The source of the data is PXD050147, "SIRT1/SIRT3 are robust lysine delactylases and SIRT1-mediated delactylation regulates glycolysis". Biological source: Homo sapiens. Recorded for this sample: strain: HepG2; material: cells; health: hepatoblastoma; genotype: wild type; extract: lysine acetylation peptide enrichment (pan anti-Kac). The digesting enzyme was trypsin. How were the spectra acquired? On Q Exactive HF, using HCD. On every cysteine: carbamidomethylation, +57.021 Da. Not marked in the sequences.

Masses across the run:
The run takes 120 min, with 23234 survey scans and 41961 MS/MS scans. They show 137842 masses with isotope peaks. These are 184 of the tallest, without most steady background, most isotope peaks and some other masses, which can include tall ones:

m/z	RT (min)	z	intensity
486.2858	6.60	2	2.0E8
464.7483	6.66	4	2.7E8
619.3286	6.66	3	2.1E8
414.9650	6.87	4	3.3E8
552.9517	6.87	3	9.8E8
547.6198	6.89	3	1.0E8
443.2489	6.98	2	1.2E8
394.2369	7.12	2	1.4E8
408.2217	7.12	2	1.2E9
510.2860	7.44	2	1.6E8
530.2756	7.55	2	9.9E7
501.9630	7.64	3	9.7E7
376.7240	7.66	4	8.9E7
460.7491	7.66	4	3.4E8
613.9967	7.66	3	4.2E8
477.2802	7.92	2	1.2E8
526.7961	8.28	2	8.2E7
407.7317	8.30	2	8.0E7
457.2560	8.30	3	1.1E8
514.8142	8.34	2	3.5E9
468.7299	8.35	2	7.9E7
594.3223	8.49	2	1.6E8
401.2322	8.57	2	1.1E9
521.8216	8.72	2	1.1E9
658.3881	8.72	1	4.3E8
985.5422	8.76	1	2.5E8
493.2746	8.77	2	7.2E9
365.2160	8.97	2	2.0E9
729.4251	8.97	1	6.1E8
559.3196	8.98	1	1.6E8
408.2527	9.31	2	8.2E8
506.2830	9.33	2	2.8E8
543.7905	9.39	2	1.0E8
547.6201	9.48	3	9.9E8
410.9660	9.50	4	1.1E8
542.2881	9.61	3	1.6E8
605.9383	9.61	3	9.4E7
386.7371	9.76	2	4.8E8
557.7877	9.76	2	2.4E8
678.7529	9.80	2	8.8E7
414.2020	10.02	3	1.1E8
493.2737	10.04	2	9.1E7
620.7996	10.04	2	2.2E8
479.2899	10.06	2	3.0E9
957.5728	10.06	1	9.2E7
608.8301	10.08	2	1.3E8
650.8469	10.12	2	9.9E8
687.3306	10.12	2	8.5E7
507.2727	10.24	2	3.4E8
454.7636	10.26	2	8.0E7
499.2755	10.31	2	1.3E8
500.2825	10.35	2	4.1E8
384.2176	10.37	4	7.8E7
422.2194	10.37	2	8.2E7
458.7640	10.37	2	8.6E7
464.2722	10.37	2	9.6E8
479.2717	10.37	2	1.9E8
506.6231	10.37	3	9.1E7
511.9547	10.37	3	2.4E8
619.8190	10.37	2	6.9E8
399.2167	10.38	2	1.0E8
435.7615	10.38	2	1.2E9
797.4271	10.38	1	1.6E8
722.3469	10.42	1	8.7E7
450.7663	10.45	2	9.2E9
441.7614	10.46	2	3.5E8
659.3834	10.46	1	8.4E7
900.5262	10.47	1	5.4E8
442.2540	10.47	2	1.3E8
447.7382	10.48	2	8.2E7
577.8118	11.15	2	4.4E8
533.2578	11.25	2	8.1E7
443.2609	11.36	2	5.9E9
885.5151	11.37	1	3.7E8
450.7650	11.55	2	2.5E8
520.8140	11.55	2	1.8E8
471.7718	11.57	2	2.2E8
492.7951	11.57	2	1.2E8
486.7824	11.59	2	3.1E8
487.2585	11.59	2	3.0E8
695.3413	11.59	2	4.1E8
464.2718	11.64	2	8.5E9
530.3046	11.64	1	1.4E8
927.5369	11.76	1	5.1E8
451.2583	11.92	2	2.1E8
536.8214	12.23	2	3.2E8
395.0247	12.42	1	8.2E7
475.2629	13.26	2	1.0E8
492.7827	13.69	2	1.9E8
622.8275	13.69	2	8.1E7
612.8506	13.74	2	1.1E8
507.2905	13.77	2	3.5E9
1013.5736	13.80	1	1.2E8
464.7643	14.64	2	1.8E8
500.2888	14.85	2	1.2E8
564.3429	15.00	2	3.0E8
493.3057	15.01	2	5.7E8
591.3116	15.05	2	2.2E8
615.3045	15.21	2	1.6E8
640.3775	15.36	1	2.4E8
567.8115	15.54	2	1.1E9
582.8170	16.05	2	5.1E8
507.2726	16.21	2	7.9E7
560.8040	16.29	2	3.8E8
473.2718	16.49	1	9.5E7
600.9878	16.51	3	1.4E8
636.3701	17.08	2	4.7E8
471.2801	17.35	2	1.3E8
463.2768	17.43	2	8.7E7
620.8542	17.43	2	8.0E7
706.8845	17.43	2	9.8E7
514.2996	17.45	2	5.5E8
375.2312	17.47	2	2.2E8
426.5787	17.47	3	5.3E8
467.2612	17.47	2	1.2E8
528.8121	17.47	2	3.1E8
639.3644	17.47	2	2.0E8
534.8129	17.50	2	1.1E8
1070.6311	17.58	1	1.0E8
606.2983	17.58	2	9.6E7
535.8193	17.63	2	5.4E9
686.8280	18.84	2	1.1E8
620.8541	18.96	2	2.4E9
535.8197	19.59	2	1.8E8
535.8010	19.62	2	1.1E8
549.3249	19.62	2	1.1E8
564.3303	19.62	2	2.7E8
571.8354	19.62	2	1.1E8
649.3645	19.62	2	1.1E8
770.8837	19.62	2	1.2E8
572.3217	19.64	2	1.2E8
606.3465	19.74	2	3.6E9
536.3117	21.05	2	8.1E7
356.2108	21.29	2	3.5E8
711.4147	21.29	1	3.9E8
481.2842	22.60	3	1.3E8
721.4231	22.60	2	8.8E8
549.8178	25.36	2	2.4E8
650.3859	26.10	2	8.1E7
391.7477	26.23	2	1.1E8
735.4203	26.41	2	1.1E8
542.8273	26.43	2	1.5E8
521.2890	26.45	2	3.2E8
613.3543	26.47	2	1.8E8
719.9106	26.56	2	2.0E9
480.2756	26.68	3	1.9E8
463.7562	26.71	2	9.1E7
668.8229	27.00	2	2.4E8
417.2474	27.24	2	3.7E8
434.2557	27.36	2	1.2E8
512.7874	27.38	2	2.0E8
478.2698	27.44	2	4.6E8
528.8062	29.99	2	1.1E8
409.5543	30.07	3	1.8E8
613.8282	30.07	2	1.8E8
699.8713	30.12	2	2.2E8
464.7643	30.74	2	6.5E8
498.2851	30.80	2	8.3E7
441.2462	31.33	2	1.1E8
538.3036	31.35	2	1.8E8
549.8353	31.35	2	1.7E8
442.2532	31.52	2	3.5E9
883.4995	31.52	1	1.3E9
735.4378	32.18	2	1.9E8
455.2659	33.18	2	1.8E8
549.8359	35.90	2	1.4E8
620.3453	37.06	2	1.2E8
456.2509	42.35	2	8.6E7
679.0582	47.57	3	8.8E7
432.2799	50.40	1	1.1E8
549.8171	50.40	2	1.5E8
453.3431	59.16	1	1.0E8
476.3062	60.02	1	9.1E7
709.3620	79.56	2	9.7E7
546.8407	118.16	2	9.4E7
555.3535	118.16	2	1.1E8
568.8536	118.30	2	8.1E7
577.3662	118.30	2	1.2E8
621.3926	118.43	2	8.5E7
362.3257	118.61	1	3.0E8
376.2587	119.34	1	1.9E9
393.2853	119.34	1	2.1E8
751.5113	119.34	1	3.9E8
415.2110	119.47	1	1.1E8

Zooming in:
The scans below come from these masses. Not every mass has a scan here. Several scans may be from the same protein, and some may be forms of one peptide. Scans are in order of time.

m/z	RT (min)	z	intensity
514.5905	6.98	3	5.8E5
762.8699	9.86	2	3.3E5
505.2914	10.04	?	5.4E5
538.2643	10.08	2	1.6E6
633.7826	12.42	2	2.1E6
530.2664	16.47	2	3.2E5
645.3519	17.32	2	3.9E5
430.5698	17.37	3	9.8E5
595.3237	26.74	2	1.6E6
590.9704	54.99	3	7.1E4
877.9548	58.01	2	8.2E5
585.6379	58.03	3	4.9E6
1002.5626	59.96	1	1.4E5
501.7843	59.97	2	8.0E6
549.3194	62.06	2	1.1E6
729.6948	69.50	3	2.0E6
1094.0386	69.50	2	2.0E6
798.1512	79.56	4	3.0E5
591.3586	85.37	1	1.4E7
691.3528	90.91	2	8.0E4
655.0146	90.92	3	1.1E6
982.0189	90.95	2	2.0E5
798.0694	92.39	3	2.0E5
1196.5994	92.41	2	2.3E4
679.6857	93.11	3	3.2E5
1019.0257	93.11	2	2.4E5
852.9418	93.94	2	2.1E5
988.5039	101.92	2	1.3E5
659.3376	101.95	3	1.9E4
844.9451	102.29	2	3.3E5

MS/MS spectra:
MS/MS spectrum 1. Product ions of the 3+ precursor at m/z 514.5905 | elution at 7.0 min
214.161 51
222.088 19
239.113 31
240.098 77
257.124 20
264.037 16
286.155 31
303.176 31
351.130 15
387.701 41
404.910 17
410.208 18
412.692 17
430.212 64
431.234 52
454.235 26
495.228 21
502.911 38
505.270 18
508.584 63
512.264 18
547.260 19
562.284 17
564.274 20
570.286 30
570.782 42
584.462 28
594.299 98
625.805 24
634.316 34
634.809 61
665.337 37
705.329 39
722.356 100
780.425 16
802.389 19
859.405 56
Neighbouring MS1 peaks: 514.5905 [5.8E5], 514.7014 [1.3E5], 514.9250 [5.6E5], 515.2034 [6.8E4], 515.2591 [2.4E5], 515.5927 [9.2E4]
Fragment matches: 722.356 y5; 594.299 y4; 240.098 b2-NH3; 430.212 y6 2+; 508.584 parent-H2O 3+; 634.809 y9-NH3 2+; 859.405 y6; 431.234 y3; 570.782 y8-NH3 2+; 705.329 y5-NH3; 665.337 b5-H2O; 239.113 b2-H2O; 303.176 y2; 495.228 b4-H2O; 257.124 b2; 547.260 b8-H2O 2+; 802.389 b6-H2O
Best match: QQQQK(+42.01)HQYQQR
Confidence in the match: confident, 99%
From: Eukaryotic translation initiation factor 3 subunit H (EIF3H, O15372)

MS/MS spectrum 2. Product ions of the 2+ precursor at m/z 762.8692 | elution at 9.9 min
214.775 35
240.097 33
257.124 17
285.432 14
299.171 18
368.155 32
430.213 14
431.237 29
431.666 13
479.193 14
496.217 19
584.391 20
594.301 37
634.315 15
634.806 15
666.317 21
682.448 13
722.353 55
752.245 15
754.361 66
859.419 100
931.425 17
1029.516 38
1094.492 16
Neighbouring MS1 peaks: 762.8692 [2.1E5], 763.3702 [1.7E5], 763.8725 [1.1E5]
Relative to scan 1, this peptide measures about 17.03 Da lighter. Recurring here: that scan's y3, y4, y5, y6 and y6 2+. Moved by the same mass: scan 1's b2 to 240.097.
Fragment matches: 859.419 y6; 754.361 parent-NH3 2+; 722.353 y5; 1029.516 y7; 594.301 y4; 240.097 b2; 368.155 b3; 431.237 y3; 666.317 b5; 496.217 b4; 299.171 int QK(+42.01); 931.425 b7; 257.124 int QQ; 1094.492 b8; 634.806 y9-NH3 2+; 430.213 y6 2+; 479.193 b4-NH3
Best match: (-17.03)-QQQQK(+42.01)HQYQQR
Confidence in the match: confident, 99%
From: Eukaryotic translation initiation factor 3 subunit H (EIF3H, O15372)

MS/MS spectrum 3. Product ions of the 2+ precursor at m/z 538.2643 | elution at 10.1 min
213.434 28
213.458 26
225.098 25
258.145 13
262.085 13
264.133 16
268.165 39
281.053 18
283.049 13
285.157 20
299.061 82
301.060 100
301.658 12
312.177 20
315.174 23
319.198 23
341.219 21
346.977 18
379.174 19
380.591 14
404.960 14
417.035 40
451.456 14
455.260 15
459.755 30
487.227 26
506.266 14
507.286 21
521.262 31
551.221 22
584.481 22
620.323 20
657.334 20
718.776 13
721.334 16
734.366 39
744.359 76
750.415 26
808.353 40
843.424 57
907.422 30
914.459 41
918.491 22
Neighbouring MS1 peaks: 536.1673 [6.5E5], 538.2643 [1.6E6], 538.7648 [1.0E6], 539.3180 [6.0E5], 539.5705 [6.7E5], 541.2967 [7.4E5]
Fragment matches: 744.359 y7-CH4SO; 843.424 y8-CH4SO; 914.459 y9-CH4SO; 808.353 y7; 268.165 b3; 907.422 y8; 487.227 y5-CH4SO; 315.174 y3-CH4SO; 551.221 y5; 507.286 b5-H2O; 379.174 y3; 721.334 y6; 506.266 parent-CH4SO 2+
Best match: PAVSK(+42.01)GDGM(+15.99)R
Confidence in the match: confident, 99%
From: AP-2 complex subunit alpha-1 (AP2A1, O95782) (or a close relative)

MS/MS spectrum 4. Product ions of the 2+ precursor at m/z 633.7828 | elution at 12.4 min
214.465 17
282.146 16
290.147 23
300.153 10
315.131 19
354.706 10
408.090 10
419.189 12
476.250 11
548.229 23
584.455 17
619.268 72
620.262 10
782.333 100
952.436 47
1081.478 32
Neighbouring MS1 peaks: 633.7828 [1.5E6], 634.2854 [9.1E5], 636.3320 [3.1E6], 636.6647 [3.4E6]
Fragment matches: 782.333 y6; 619.268 y5; 952.436 y7; 1081.478 y8; 548.229 y4; 290.147 y2; 315.131 b3; 282.146 int EK(+42.01)-H2O; 419.189 y3; 300.153 int EK(+42.01)
Best match: NAEK(+42.01)YAEEDR
Confidence in the match: confident, 99%
From: Stress-70 protein, mitochondrial (HSPA9, P38646)

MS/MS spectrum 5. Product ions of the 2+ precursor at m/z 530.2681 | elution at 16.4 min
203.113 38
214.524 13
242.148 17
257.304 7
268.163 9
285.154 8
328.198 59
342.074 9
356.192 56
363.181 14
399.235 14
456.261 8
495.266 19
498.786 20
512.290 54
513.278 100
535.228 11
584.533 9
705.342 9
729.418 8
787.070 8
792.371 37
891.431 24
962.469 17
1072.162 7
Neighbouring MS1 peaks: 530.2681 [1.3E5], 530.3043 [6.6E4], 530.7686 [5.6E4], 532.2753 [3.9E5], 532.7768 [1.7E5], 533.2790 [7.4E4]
Compared with scan 3, the neutral mass is about 15.99 Da lighter. Shared peaks include scan 3's b3. Moved by the same mass: that scan's y3 to 363.181, y5 to 535.228, y6 to 705.342, y7 to 792.371, y8 to 891.431.
Fragment matches: 792.371 y7; 891.431 y8; 962.469 y9; 363.181 y3; 535.228 y5; 268.163 b3; 705.342 y6
Best match: PAVSK(+42.01)GDGMR
Confidence in the match: confident, 99%
From: AP-2 complex subunit alpha-1 (AP2A1, O95782) (or a close relative)

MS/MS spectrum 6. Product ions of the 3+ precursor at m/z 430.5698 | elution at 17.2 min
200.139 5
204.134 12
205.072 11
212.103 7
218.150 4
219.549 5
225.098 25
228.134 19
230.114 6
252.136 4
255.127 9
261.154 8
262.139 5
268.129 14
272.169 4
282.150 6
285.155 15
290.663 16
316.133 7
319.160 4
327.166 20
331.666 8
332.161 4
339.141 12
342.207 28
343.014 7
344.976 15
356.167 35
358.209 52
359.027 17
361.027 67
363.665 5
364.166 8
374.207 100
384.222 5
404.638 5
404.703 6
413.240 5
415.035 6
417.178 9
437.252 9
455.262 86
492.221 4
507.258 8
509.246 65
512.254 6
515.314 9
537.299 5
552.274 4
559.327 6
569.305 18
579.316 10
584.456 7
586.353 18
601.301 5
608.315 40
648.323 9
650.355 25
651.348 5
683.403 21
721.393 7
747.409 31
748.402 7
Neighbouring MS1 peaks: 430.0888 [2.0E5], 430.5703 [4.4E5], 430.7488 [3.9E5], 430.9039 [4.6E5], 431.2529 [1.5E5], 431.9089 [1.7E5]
Fragment matches: 455.262 y5; 509.246 b4; 358.209 y4; 608.315 b5; 225.098 b2; 228.134 y5 2+; 569.305 y6; 285.155 y6 2+; 204.134 y2; 339.141 b3; 255.127 b4 2+; 261.154 y3; 721.393 b6; 212.103 int PGG; 384.222 int NK(+42.01)V; 252.136 int PPG; 492.221 b4-NH3; 552.274 y6-NH3
Best match: SHNK(+42.01)VLNPPGGK
Confidence in the match: confident, 99%
From: Jupiter microtubule associated homolog 2 (JPT2, Q9H910)

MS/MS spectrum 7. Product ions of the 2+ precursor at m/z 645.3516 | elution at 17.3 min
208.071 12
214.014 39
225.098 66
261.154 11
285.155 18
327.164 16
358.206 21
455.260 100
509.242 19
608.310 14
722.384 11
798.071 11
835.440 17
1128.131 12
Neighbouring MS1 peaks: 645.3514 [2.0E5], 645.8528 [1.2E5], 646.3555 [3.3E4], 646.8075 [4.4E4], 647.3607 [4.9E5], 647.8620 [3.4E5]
Same neutral mass as scan 6, in a different charge state and at about the same time. The peaks in common include that scan's b2, b4, b5, y3, y4, y5 and y6 2+.
Fragment matches: 455.260 y5; 225.098 b2; 358.206 y4; 509.242 b4; 285.155 y6 2+; 835.440 b7; 608.310 b5; 261.154 y3
Best match: SHNK(+42.01)VLNPPGGK
Confidence in the match: confident, 99%
From: Jupiter microtubule associated homolog 2 (JPT2, Q9H910)

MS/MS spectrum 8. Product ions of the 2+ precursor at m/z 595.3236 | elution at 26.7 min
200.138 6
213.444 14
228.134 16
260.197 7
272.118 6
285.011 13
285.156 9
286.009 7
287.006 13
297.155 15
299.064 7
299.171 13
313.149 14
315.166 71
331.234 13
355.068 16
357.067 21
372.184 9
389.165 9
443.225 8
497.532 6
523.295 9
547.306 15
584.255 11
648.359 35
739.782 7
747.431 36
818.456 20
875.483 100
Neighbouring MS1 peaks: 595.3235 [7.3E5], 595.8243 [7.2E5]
Fragment matches: 875.483 y9; 315.166 b3; 747.431 y7; 648.359 y6; 818.456 y8; 228.134 int GK(+42.01); 547.306 y5; 297.155 b3-H2O; 331.234 y3; 299.171 int K(+42.01)GA; 523.295 y10 2+; 285.156 int GK(+42.01)G; 372.184 b4; 389.165 int TSEA; 443.225 b5; 260.197 y2; 200.138 int GK(+42.01)-CO
Best match: SGK(+42.01)GAVTSEALK
Confidence in the match: confident, 99%
From: Large ribosomal subunit protein mL54 (MRPL54, Q6P161)

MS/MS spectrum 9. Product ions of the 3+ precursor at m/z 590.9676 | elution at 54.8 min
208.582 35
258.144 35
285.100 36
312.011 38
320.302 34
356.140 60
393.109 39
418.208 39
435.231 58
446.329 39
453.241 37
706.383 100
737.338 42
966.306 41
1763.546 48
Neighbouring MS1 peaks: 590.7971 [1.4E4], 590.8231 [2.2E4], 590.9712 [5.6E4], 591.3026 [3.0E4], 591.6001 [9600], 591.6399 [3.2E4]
Fragment matches: 706.383 y6; 356.140 b3; 435.231 y3; 737.338 b7; 418.208 y3-NH3; 285.100 b2; 258.144 int GLS
Best match: M(+15.99)HAPGK(+42.01)GLSQSALPYR
Confidence in the match: fairly confident, 90%
From: Small ribosomal subunit protein uS15 (RPS13, P62277)

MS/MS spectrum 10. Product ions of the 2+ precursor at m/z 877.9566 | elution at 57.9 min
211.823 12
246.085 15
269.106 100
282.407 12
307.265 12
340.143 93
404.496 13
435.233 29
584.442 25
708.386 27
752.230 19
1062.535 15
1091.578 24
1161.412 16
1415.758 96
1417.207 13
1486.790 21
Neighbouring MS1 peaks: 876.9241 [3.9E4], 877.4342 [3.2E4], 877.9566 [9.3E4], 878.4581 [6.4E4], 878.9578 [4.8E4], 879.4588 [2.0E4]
Fragment matches: 269.106 b2; 1415.758 y13; 340.143 b3; 435.233 y3; 708.386 y13 2+; 1091.578 y10; 1486.790 y14
Best match: MHAPGK(+42.01)GLSQSALPYR
Confidence in the match: fairly confident, 90%
From: Small ribosomal subunit protein uS15 (RPS13, P62277)

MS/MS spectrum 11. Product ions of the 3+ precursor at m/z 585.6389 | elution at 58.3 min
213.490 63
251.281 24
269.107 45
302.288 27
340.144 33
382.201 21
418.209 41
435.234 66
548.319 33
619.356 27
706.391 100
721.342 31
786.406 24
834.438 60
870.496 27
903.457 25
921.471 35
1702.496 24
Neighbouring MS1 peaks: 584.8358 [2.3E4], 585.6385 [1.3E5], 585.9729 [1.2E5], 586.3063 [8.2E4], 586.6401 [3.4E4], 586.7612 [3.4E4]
Same neutral mass as scan 10, in a different charge state and at about the same time. Shared peaks include that scan's b2, b3 and y3.
Fragment matches: 706.391 y6; 435.234 y3; 834.438 b8; 269.107 b2; 418.209 y3-NH3; 921.471 b9; 548.319 y4; 340.144 b3; 721.342 b7; 619.356 y5; 903.457 b9-H2O
Best match: MHAPGK(+42.01)GLSQSALPYR
Confidence in the match: confident, 99%
From: Small ribosomal subunit protein uS15 (RPS13, P62277)

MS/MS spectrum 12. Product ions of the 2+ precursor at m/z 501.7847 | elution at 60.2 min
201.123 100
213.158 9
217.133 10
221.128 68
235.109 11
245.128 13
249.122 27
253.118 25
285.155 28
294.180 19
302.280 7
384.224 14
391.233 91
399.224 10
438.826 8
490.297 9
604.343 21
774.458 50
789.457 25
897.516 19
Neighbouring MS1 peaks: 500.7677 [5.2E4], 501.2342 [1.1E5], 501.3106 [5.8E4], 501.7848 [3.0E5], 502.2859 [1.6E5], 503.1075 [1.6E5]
Fragment matches: 201.123 a2; 391.233 y3; 774.458 y6; 285.155 int K(+42.01)N; 604.343 y5; 294.180 y2; 384.224 int K(+42.01)NV; 245.128 int PF; 217.133 int PF-CO; 399.224 b3; 490.297 y4
Best match: DIK(+42.01)NVPFK
Confidence in the match: confident, 99%
From: Stress-70 protein, mitochondrial (HSPA9, P38646)

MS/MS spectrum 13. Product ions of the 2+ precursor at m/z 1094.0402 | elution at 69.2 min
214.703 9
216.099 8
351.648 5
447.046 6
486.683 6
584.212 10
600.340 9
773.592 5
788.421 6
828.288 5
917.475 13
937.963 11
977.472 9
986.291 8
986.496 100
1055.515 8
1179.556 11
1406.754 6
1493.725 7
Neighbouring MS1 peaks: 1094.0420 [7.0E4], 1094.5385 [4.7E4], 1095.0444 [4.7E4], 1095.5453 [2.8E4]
Fragment matches: 986.496 y19 2+; 917.475 y8; 937.963 y18 2+; 1179.556 y10; 600.340 y5; 977.472 y19-H2O 2+; 216.099 b2; 1493.725 y14; 788.421 y7
Best match: TNPPGGK(+42.01)GSGIFDESTPVQTR
Confidence in the match: fairly confident, 90%
From: Jupiter microtubule associated homolog 2 (JPT2, Q9H910)

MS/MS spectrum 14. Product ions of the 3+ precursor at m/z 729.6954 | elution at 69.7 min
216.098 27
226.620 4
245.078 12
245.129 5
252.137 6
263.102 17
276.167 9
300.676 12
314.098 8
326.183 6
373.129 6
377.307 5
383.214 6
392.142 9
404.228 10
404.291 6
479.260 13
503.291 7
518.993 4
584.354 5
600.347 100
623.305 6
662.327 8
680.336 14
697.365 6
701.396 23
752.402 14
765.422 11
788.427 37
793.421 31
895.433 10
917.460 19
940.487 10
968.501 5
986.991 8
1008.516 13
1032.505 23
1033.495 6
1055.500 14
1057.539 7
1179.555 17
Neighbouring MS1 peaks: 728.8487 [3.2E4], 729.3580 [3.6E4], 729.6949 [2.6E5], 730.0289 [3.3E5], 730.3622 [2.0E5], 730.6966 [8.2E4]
Same neutral mass as scan 13, at another charge and at about the same time. The peaks in common include scan 13's b2, y5, y7, y8 and y10.
Fragment matches: 600.347 y5; 788.427 y7; 216.098 b2; 701.396 y6; 1032.505 y9; 917.460 y8; 263.102 int FD; 1179.555 y10; 479.260 int PPGGK(+42.01); 1008.516 b11; 245.078 int DE; 300.676 y5 2+; 404.228 y3; 895.433 b10; 276.167 y2; 503.291 y4
Best match: TNPPGGK(+42.01)GSGIFDESTPVQTR
Confidence in the match: confident, 99%
From: Jupiter microtubule associated homolog 2 (JPT2, Q9H910)

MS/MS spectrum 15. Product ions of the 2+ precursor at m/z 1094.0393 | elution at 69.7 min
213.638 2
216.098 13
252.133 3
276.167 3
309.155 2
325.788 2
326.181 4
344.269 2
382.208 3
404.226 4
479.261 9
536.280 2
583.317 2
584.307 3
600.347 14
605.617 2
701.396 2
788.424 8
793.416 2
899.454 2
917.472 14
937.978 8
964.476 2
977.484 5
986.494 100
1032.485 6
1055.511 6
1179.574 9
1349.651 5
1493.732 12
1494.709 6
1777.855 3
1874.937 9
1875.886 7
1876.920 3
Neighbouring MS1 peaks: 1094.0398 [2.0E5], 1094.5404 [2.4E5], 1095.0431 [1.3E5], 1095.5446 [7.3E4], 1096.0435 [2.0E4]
The same neutral mass as scan 14, in a different charge state and at about the same time. The peaks in common include scan 14's y2, y3, y5, y6, y7, y8, y9 and y10.
Fragment matches: 986.494 y19 2+; 600.347 y5; 917.472 y8; 216.098 b2; 1493.732 y14; 479.261 int PPGGK(+42.01); 1179.574 y10; 1874.937 y18; 937.978 y18 2+; 788.424 y7; 1032.485 y9; 1349.651 y12; 977.484 y19-H2O 2+; 404.226 y3; 382.208 int PGGK(+42.01); 252.133 int PPG; 1777.855 y17; 276.167 y2; 701.396 y6; 536.280 int PPGGK(+42.01)G; 583.317 y5-NH3; 899.454 y8-H2O; 309.155 int NPP
Best match: TNPPGGK(+42.01)GSGIFDESTPVQTR
Confidence in the match: confident, 99%
From: Jupiter microtubule associated homolog 2 (JPT2, Q9H910)

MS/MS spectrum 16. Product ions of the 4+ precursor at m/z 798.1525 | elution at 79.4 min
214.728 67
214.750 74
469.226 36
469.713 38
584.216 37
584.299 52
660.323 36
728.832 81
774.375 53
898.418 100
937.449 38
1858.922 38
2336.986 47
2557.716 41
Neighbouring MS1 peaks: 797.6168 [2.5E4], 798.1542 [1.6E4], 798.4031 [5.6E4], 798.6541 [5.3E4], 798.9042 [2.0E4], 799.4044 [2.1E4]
Fragment matches: 898.418 y8; 728.832 y13 2+; 774.375 b7; 937.449 b8; 469.226 b8 2+; 660.323 b12-H2O 2+
Best match: ALSDHHIYLEGTLLK(+42.01)PNM(+15.99)VTPGHACTQK
Confidence in the match: tentative, 60%
From: Fructose-bisphosphate aldolase A (ALDOA, P04075), if the peptide is right

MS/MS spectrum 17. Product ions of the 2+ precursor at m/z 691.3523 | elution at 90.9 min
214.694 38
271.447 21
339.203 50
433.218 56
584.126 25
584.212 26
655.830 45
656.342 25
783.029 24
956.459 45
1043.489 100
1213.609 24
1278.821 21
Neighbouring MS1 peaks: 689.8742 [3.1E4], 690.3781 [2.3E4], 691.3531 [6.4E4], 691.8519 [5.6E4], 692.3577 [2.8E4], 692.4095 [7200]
Fragment matches: 1043.489 y9; 339.203 b3; 655.830 y11 2+; 956.459 y8; 1213.609 y10
Best match: APK(+42.01)SGFEGMFIR
Confidence in the match: fairly confident, 90%
From: E3 SUMO-protein ligase RanBP2 (RANBP2, P49792)

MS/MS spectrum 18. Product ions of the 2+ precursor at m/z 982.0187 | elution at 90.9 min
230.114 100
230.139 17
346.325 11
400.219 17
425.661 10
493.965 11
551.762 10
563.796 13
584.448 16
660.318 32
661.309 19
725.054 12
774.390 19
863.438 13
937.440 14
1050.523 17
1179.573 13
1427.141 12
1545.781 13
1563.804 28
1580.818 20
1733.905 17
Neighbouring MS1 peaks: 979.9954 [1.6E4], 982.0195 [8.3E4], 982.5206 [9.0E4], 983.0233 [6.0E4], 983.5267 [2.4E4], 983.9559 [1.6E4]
Fragment matches: 230.114 y2; 660.318 b12-H2O 2+; 1563.804 b14; 774.390 b7; 661.309 b6; 1050.523 b9; 400.219 y3; 1733.905 b15; 937.440 b8; 1545.781 b14-H2O; 1179.573 b10
Best match: ALSDHHIYLEGTLLK(+42.01)PN
Confidence in the match: fairly confident, 90%
From: Fructose-bisphosphate aldolase A (ALDOA, P04075)

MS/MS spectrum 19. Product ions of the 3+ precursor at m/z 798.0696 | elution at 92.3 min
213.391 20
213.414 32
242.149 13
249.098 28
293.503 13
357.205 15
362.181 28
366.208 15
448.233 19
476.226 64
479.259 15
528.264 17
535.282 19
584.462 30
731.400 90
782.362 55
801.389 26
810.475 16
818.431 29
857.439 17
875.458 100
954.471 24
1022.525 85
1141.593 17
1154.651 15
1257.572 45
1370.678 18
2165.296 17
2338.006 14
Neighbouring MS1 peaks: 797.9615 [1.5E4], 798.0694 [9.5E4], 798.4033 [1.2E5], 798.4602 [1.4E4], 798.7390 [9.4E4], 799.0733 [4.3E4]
Fragment matches: 875.458 y9; 731.400 y7; 1022.525 y10; 476.226 b4; 1257.572 b12; 818.431 y8; 362.181 b3; 249.098 b2; 954.471 b9; 535.282 y5; 448.233 a4; 1370.678 b13; 528.264 b10 2+; 857.439 y9-H2O; 366.208 y7 2+; 479.259 int PPGGK(+42.01); 357.205 y7-H2O 2+
Best match: (-17.03)-QHLNPPGGK(+42.01)TSDIFGSPVTATSR
Confidence in the match: confident, 99%
From: Jupiter microtubule associated homolog 2 (JPT2, Q9H910)

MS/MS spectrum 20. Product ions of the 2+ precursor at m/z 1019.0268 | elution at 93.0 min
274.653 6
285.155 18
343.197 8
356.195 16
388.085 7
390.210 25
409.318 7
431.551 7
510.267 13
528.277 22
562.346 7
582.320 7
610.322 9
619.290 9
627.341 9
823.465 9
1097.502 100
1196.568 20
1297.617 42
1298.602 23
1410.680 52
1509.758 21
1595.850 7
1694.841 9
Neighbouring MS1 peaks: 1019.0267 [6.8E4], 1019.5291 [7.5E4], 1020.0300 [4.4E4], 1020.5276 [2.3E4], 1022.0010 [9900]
Fragment matches: 1097.502 y9; 1410.680 y12; 1297.617 y11; 390.210 y3; 528.277 b5; 1509.758 y13; 1196.568 y10; 285.155 int K(+42.01)N; 356.195 int AK(+42.01)N; 510.267 b5-H2O; 627.341 b6; 610.322 b6-NH3; 1694.841 y15; 823.465 b8-H2O; 343.197 b3
Best match: TAK(+42.01)NAVITVPAYFNDSQR
Confidence in the match: fairly confident, 90%
From: Stress-70 protein, mitochondrial (HSPA9, P38646)

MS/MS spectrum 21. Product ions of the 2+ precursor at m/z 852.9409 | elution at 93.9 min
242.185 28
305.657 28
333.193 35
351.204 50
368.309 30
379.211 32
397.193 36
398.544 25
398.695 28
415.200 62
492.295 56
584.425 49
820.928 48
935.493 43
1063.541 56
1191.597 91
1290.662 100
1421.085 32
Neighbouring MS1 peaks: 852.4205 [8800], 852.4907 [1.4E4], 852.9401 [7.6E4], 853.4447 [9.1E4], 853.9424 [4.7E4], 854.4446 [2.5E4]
Fragment matches: 1290.662 y11; 1191.597 y10; 415.200 b3; 492.295 y4; 1063.541 y9; 351.204 b3-CH4SO; 935.493 y8; 397.193 b3-H2O; 379.211 y3
Best match: M(+15.99)PK(+42.01)VQQTVQDLFGR
Confidence in the match: leaning, 65%
Close rivals: (+42.01)-M(+15.99)PKVQQTVQDLFGR (doubtful, 20%)
The peaks do not settle the modification site.
From: Stress-70 protein, mitochondrial (HSPA9, P38646)

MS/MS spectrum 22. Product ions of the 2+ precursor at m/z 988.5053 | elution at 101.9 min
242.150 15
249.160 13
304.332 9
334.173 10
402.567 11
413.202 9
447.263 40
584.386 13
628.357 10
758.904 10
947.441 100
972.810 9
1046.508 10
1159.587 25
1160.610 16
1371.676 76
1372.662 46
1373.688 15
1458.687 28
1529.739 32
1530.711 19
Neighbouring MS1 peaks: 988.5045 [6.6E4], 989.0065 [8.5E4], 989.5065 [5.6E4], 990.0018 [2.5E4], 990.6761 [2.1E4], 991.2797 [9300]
Fragment matches: 947.441 y8; 1371.676 y12; 447.263 b3; 1529.739 y14; 1458.687 y13; 1159.587 y10; 242.150 int K(+42.01)A; 249.160 a2; 1046.508 y9; 334.173 int YK(+42.01); 413.202 int SPDL
Best match: LYK(+42.01)ASPDLVPMGEWTAR
Confidence in the match: fairly confident, 85%
From: AP-2 complex subunit alpha-1 (AP2A1, O95782)

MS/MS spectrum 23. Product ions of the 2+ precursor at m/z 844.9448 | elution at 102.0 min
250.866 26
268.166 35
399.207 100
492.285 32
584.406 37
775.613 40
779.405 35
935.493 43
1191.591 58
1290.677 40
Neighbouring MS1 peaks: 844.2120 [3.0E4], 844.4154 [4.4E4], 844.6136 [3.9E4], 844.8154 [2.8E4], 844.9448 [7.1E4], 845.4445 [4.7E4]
Fragment matches: 399.207 b3; 1191.591 y10; 935.493 y8; 1290.677 y11; 268.166 int PK(+42.01); 492.285 y4
Best match: MPK(+42.01)VQQTVQDLFGR
Confidence in the match: leaning, 75%
Close rivals: (+42.01)-MPKVQQTVQDLFGR (doubtful, 15%)
The peaks do not settle the modification site.
From: Stress-70 protein, mitochondrial (HSPA9, P38646)

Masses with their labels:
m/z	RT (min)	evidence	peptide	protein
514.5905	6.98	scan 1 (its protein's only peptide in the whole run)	QQQQK(+42.01)HQYQQR	EIF3H (rests on one peptide)
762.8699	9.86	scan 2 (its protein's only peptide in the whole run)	(-17.03)-QQQQK(+42.01)HQYQQR	EIF3H (rests on one peptide)
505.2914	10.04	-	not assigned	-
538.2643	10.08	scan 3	PAVSK(+42.01)GDGM(+15.99)R	AP2A1 (or a close relative)
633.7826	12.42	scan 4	NAEK(+42.01)YAEEDR	HSPA9
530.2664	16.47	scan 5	PAVSK(+42.01)GDGMR	AP2A1 (or a close relative)
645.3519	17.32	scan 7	SHNK(+42.01)VLNPPGGK	JPT2
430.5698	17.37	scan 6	SHNK(+42.01)VLNPPGGK	JPT2
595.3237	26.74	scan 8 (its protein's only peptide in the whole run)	SGK(+42.01)GAVTSEALK	MRPL54 (rests on one peptide)
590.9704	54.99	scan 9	M(+15.99)HAPGK(+42.01)GLSQSALPYR	RPS13
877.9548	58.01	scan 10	MHAPGK(+42.01)GLSQSALPYR	RPS13
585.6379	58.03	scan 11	MHAPGK(+42.01)GLSQSALPYR	RPS13
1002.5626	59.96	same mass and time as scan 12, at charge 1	DIK(+42.01)NVPFK	HSPA9
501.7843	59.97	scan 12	DIK(+42.01)NVPFK	HSPA9
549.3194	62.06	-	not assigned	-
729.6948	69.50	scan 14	TNPPGGK(+42.01)GSGIFDESTPVQTR	JPT2
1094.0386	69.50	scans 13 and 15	TNPPGGK(+42.01)GSGIFDESTPVQTR	JPT2
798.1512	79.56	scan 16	ALSDHHIYLEGTLLK(+42.01)PNM(+15.99)VTPGHACTQK (uncertain)	ALDOA, if the peptide is right
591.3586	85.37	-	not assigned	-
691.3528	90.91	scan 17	APK(+42.01)SGFEGMFIR	RANBP2
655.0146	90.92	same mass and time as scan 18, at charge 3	ALSDHHIYLEGTLLK(+42.01)PN	ALDOA
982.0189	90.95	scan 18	ALSDHHIYLEGTLLK(+42.01)PN	ALDOA
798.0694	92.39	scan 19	(-17.03)-QHLNPPGGK(+42.01)TSDIFGSPVTATSR	JPT2
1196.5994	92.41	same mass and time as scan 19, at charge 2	(-17.03)-QHLNPPGGK(+42.01)TSDIFGSPVTATSR	JPT2
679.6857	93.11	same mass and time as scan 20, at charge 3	TAK(+42.01)NAVITVPAYFNDSQR	HSPA9
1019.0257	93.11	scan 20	TAK(+42.01)NAVITVPAYFNDSQR	HSPA9
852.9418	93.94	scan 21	M(+15.99)PK(+42.01)VQQTVQDLFGR (site uncertain)	HSPA9
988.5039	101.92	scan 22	LYK(+42.01)ASPDLVPMGEWTAR	AP2A1
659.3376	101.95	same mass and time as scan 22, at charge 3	LYK(+42.01)ASPDLVPMGEWTAR	AP2A1
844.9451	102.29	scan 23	MPK(+42.01)VQQTVQDLFGR (site uncertain)	HSPA9

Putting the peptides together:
- Scans 3, 5 and 22: 2 peptides of AP-2 complex subunit alpha-1 (AP2A1, O95782). These scans cover residues 2-11 and 175-191 of its 977 residues. 1 of the peptides could also come from a close relative.
- Scans 4, 12, 20, 21 and 23: 4 peptides of Stress-70 protein, mitochondrial (HSPA9, P38646). These scans cover residues 136-143, 185-202, 392-405 and 564-573 of its 679 residues.
- Scans 6, 7, 13, 14, 15 and 19: 3 peptides of Jupiter microtubule associated homolog 2 (JPT2, Q9H910). These scans cover residues 61-104 and 173-184 of its 190 residues.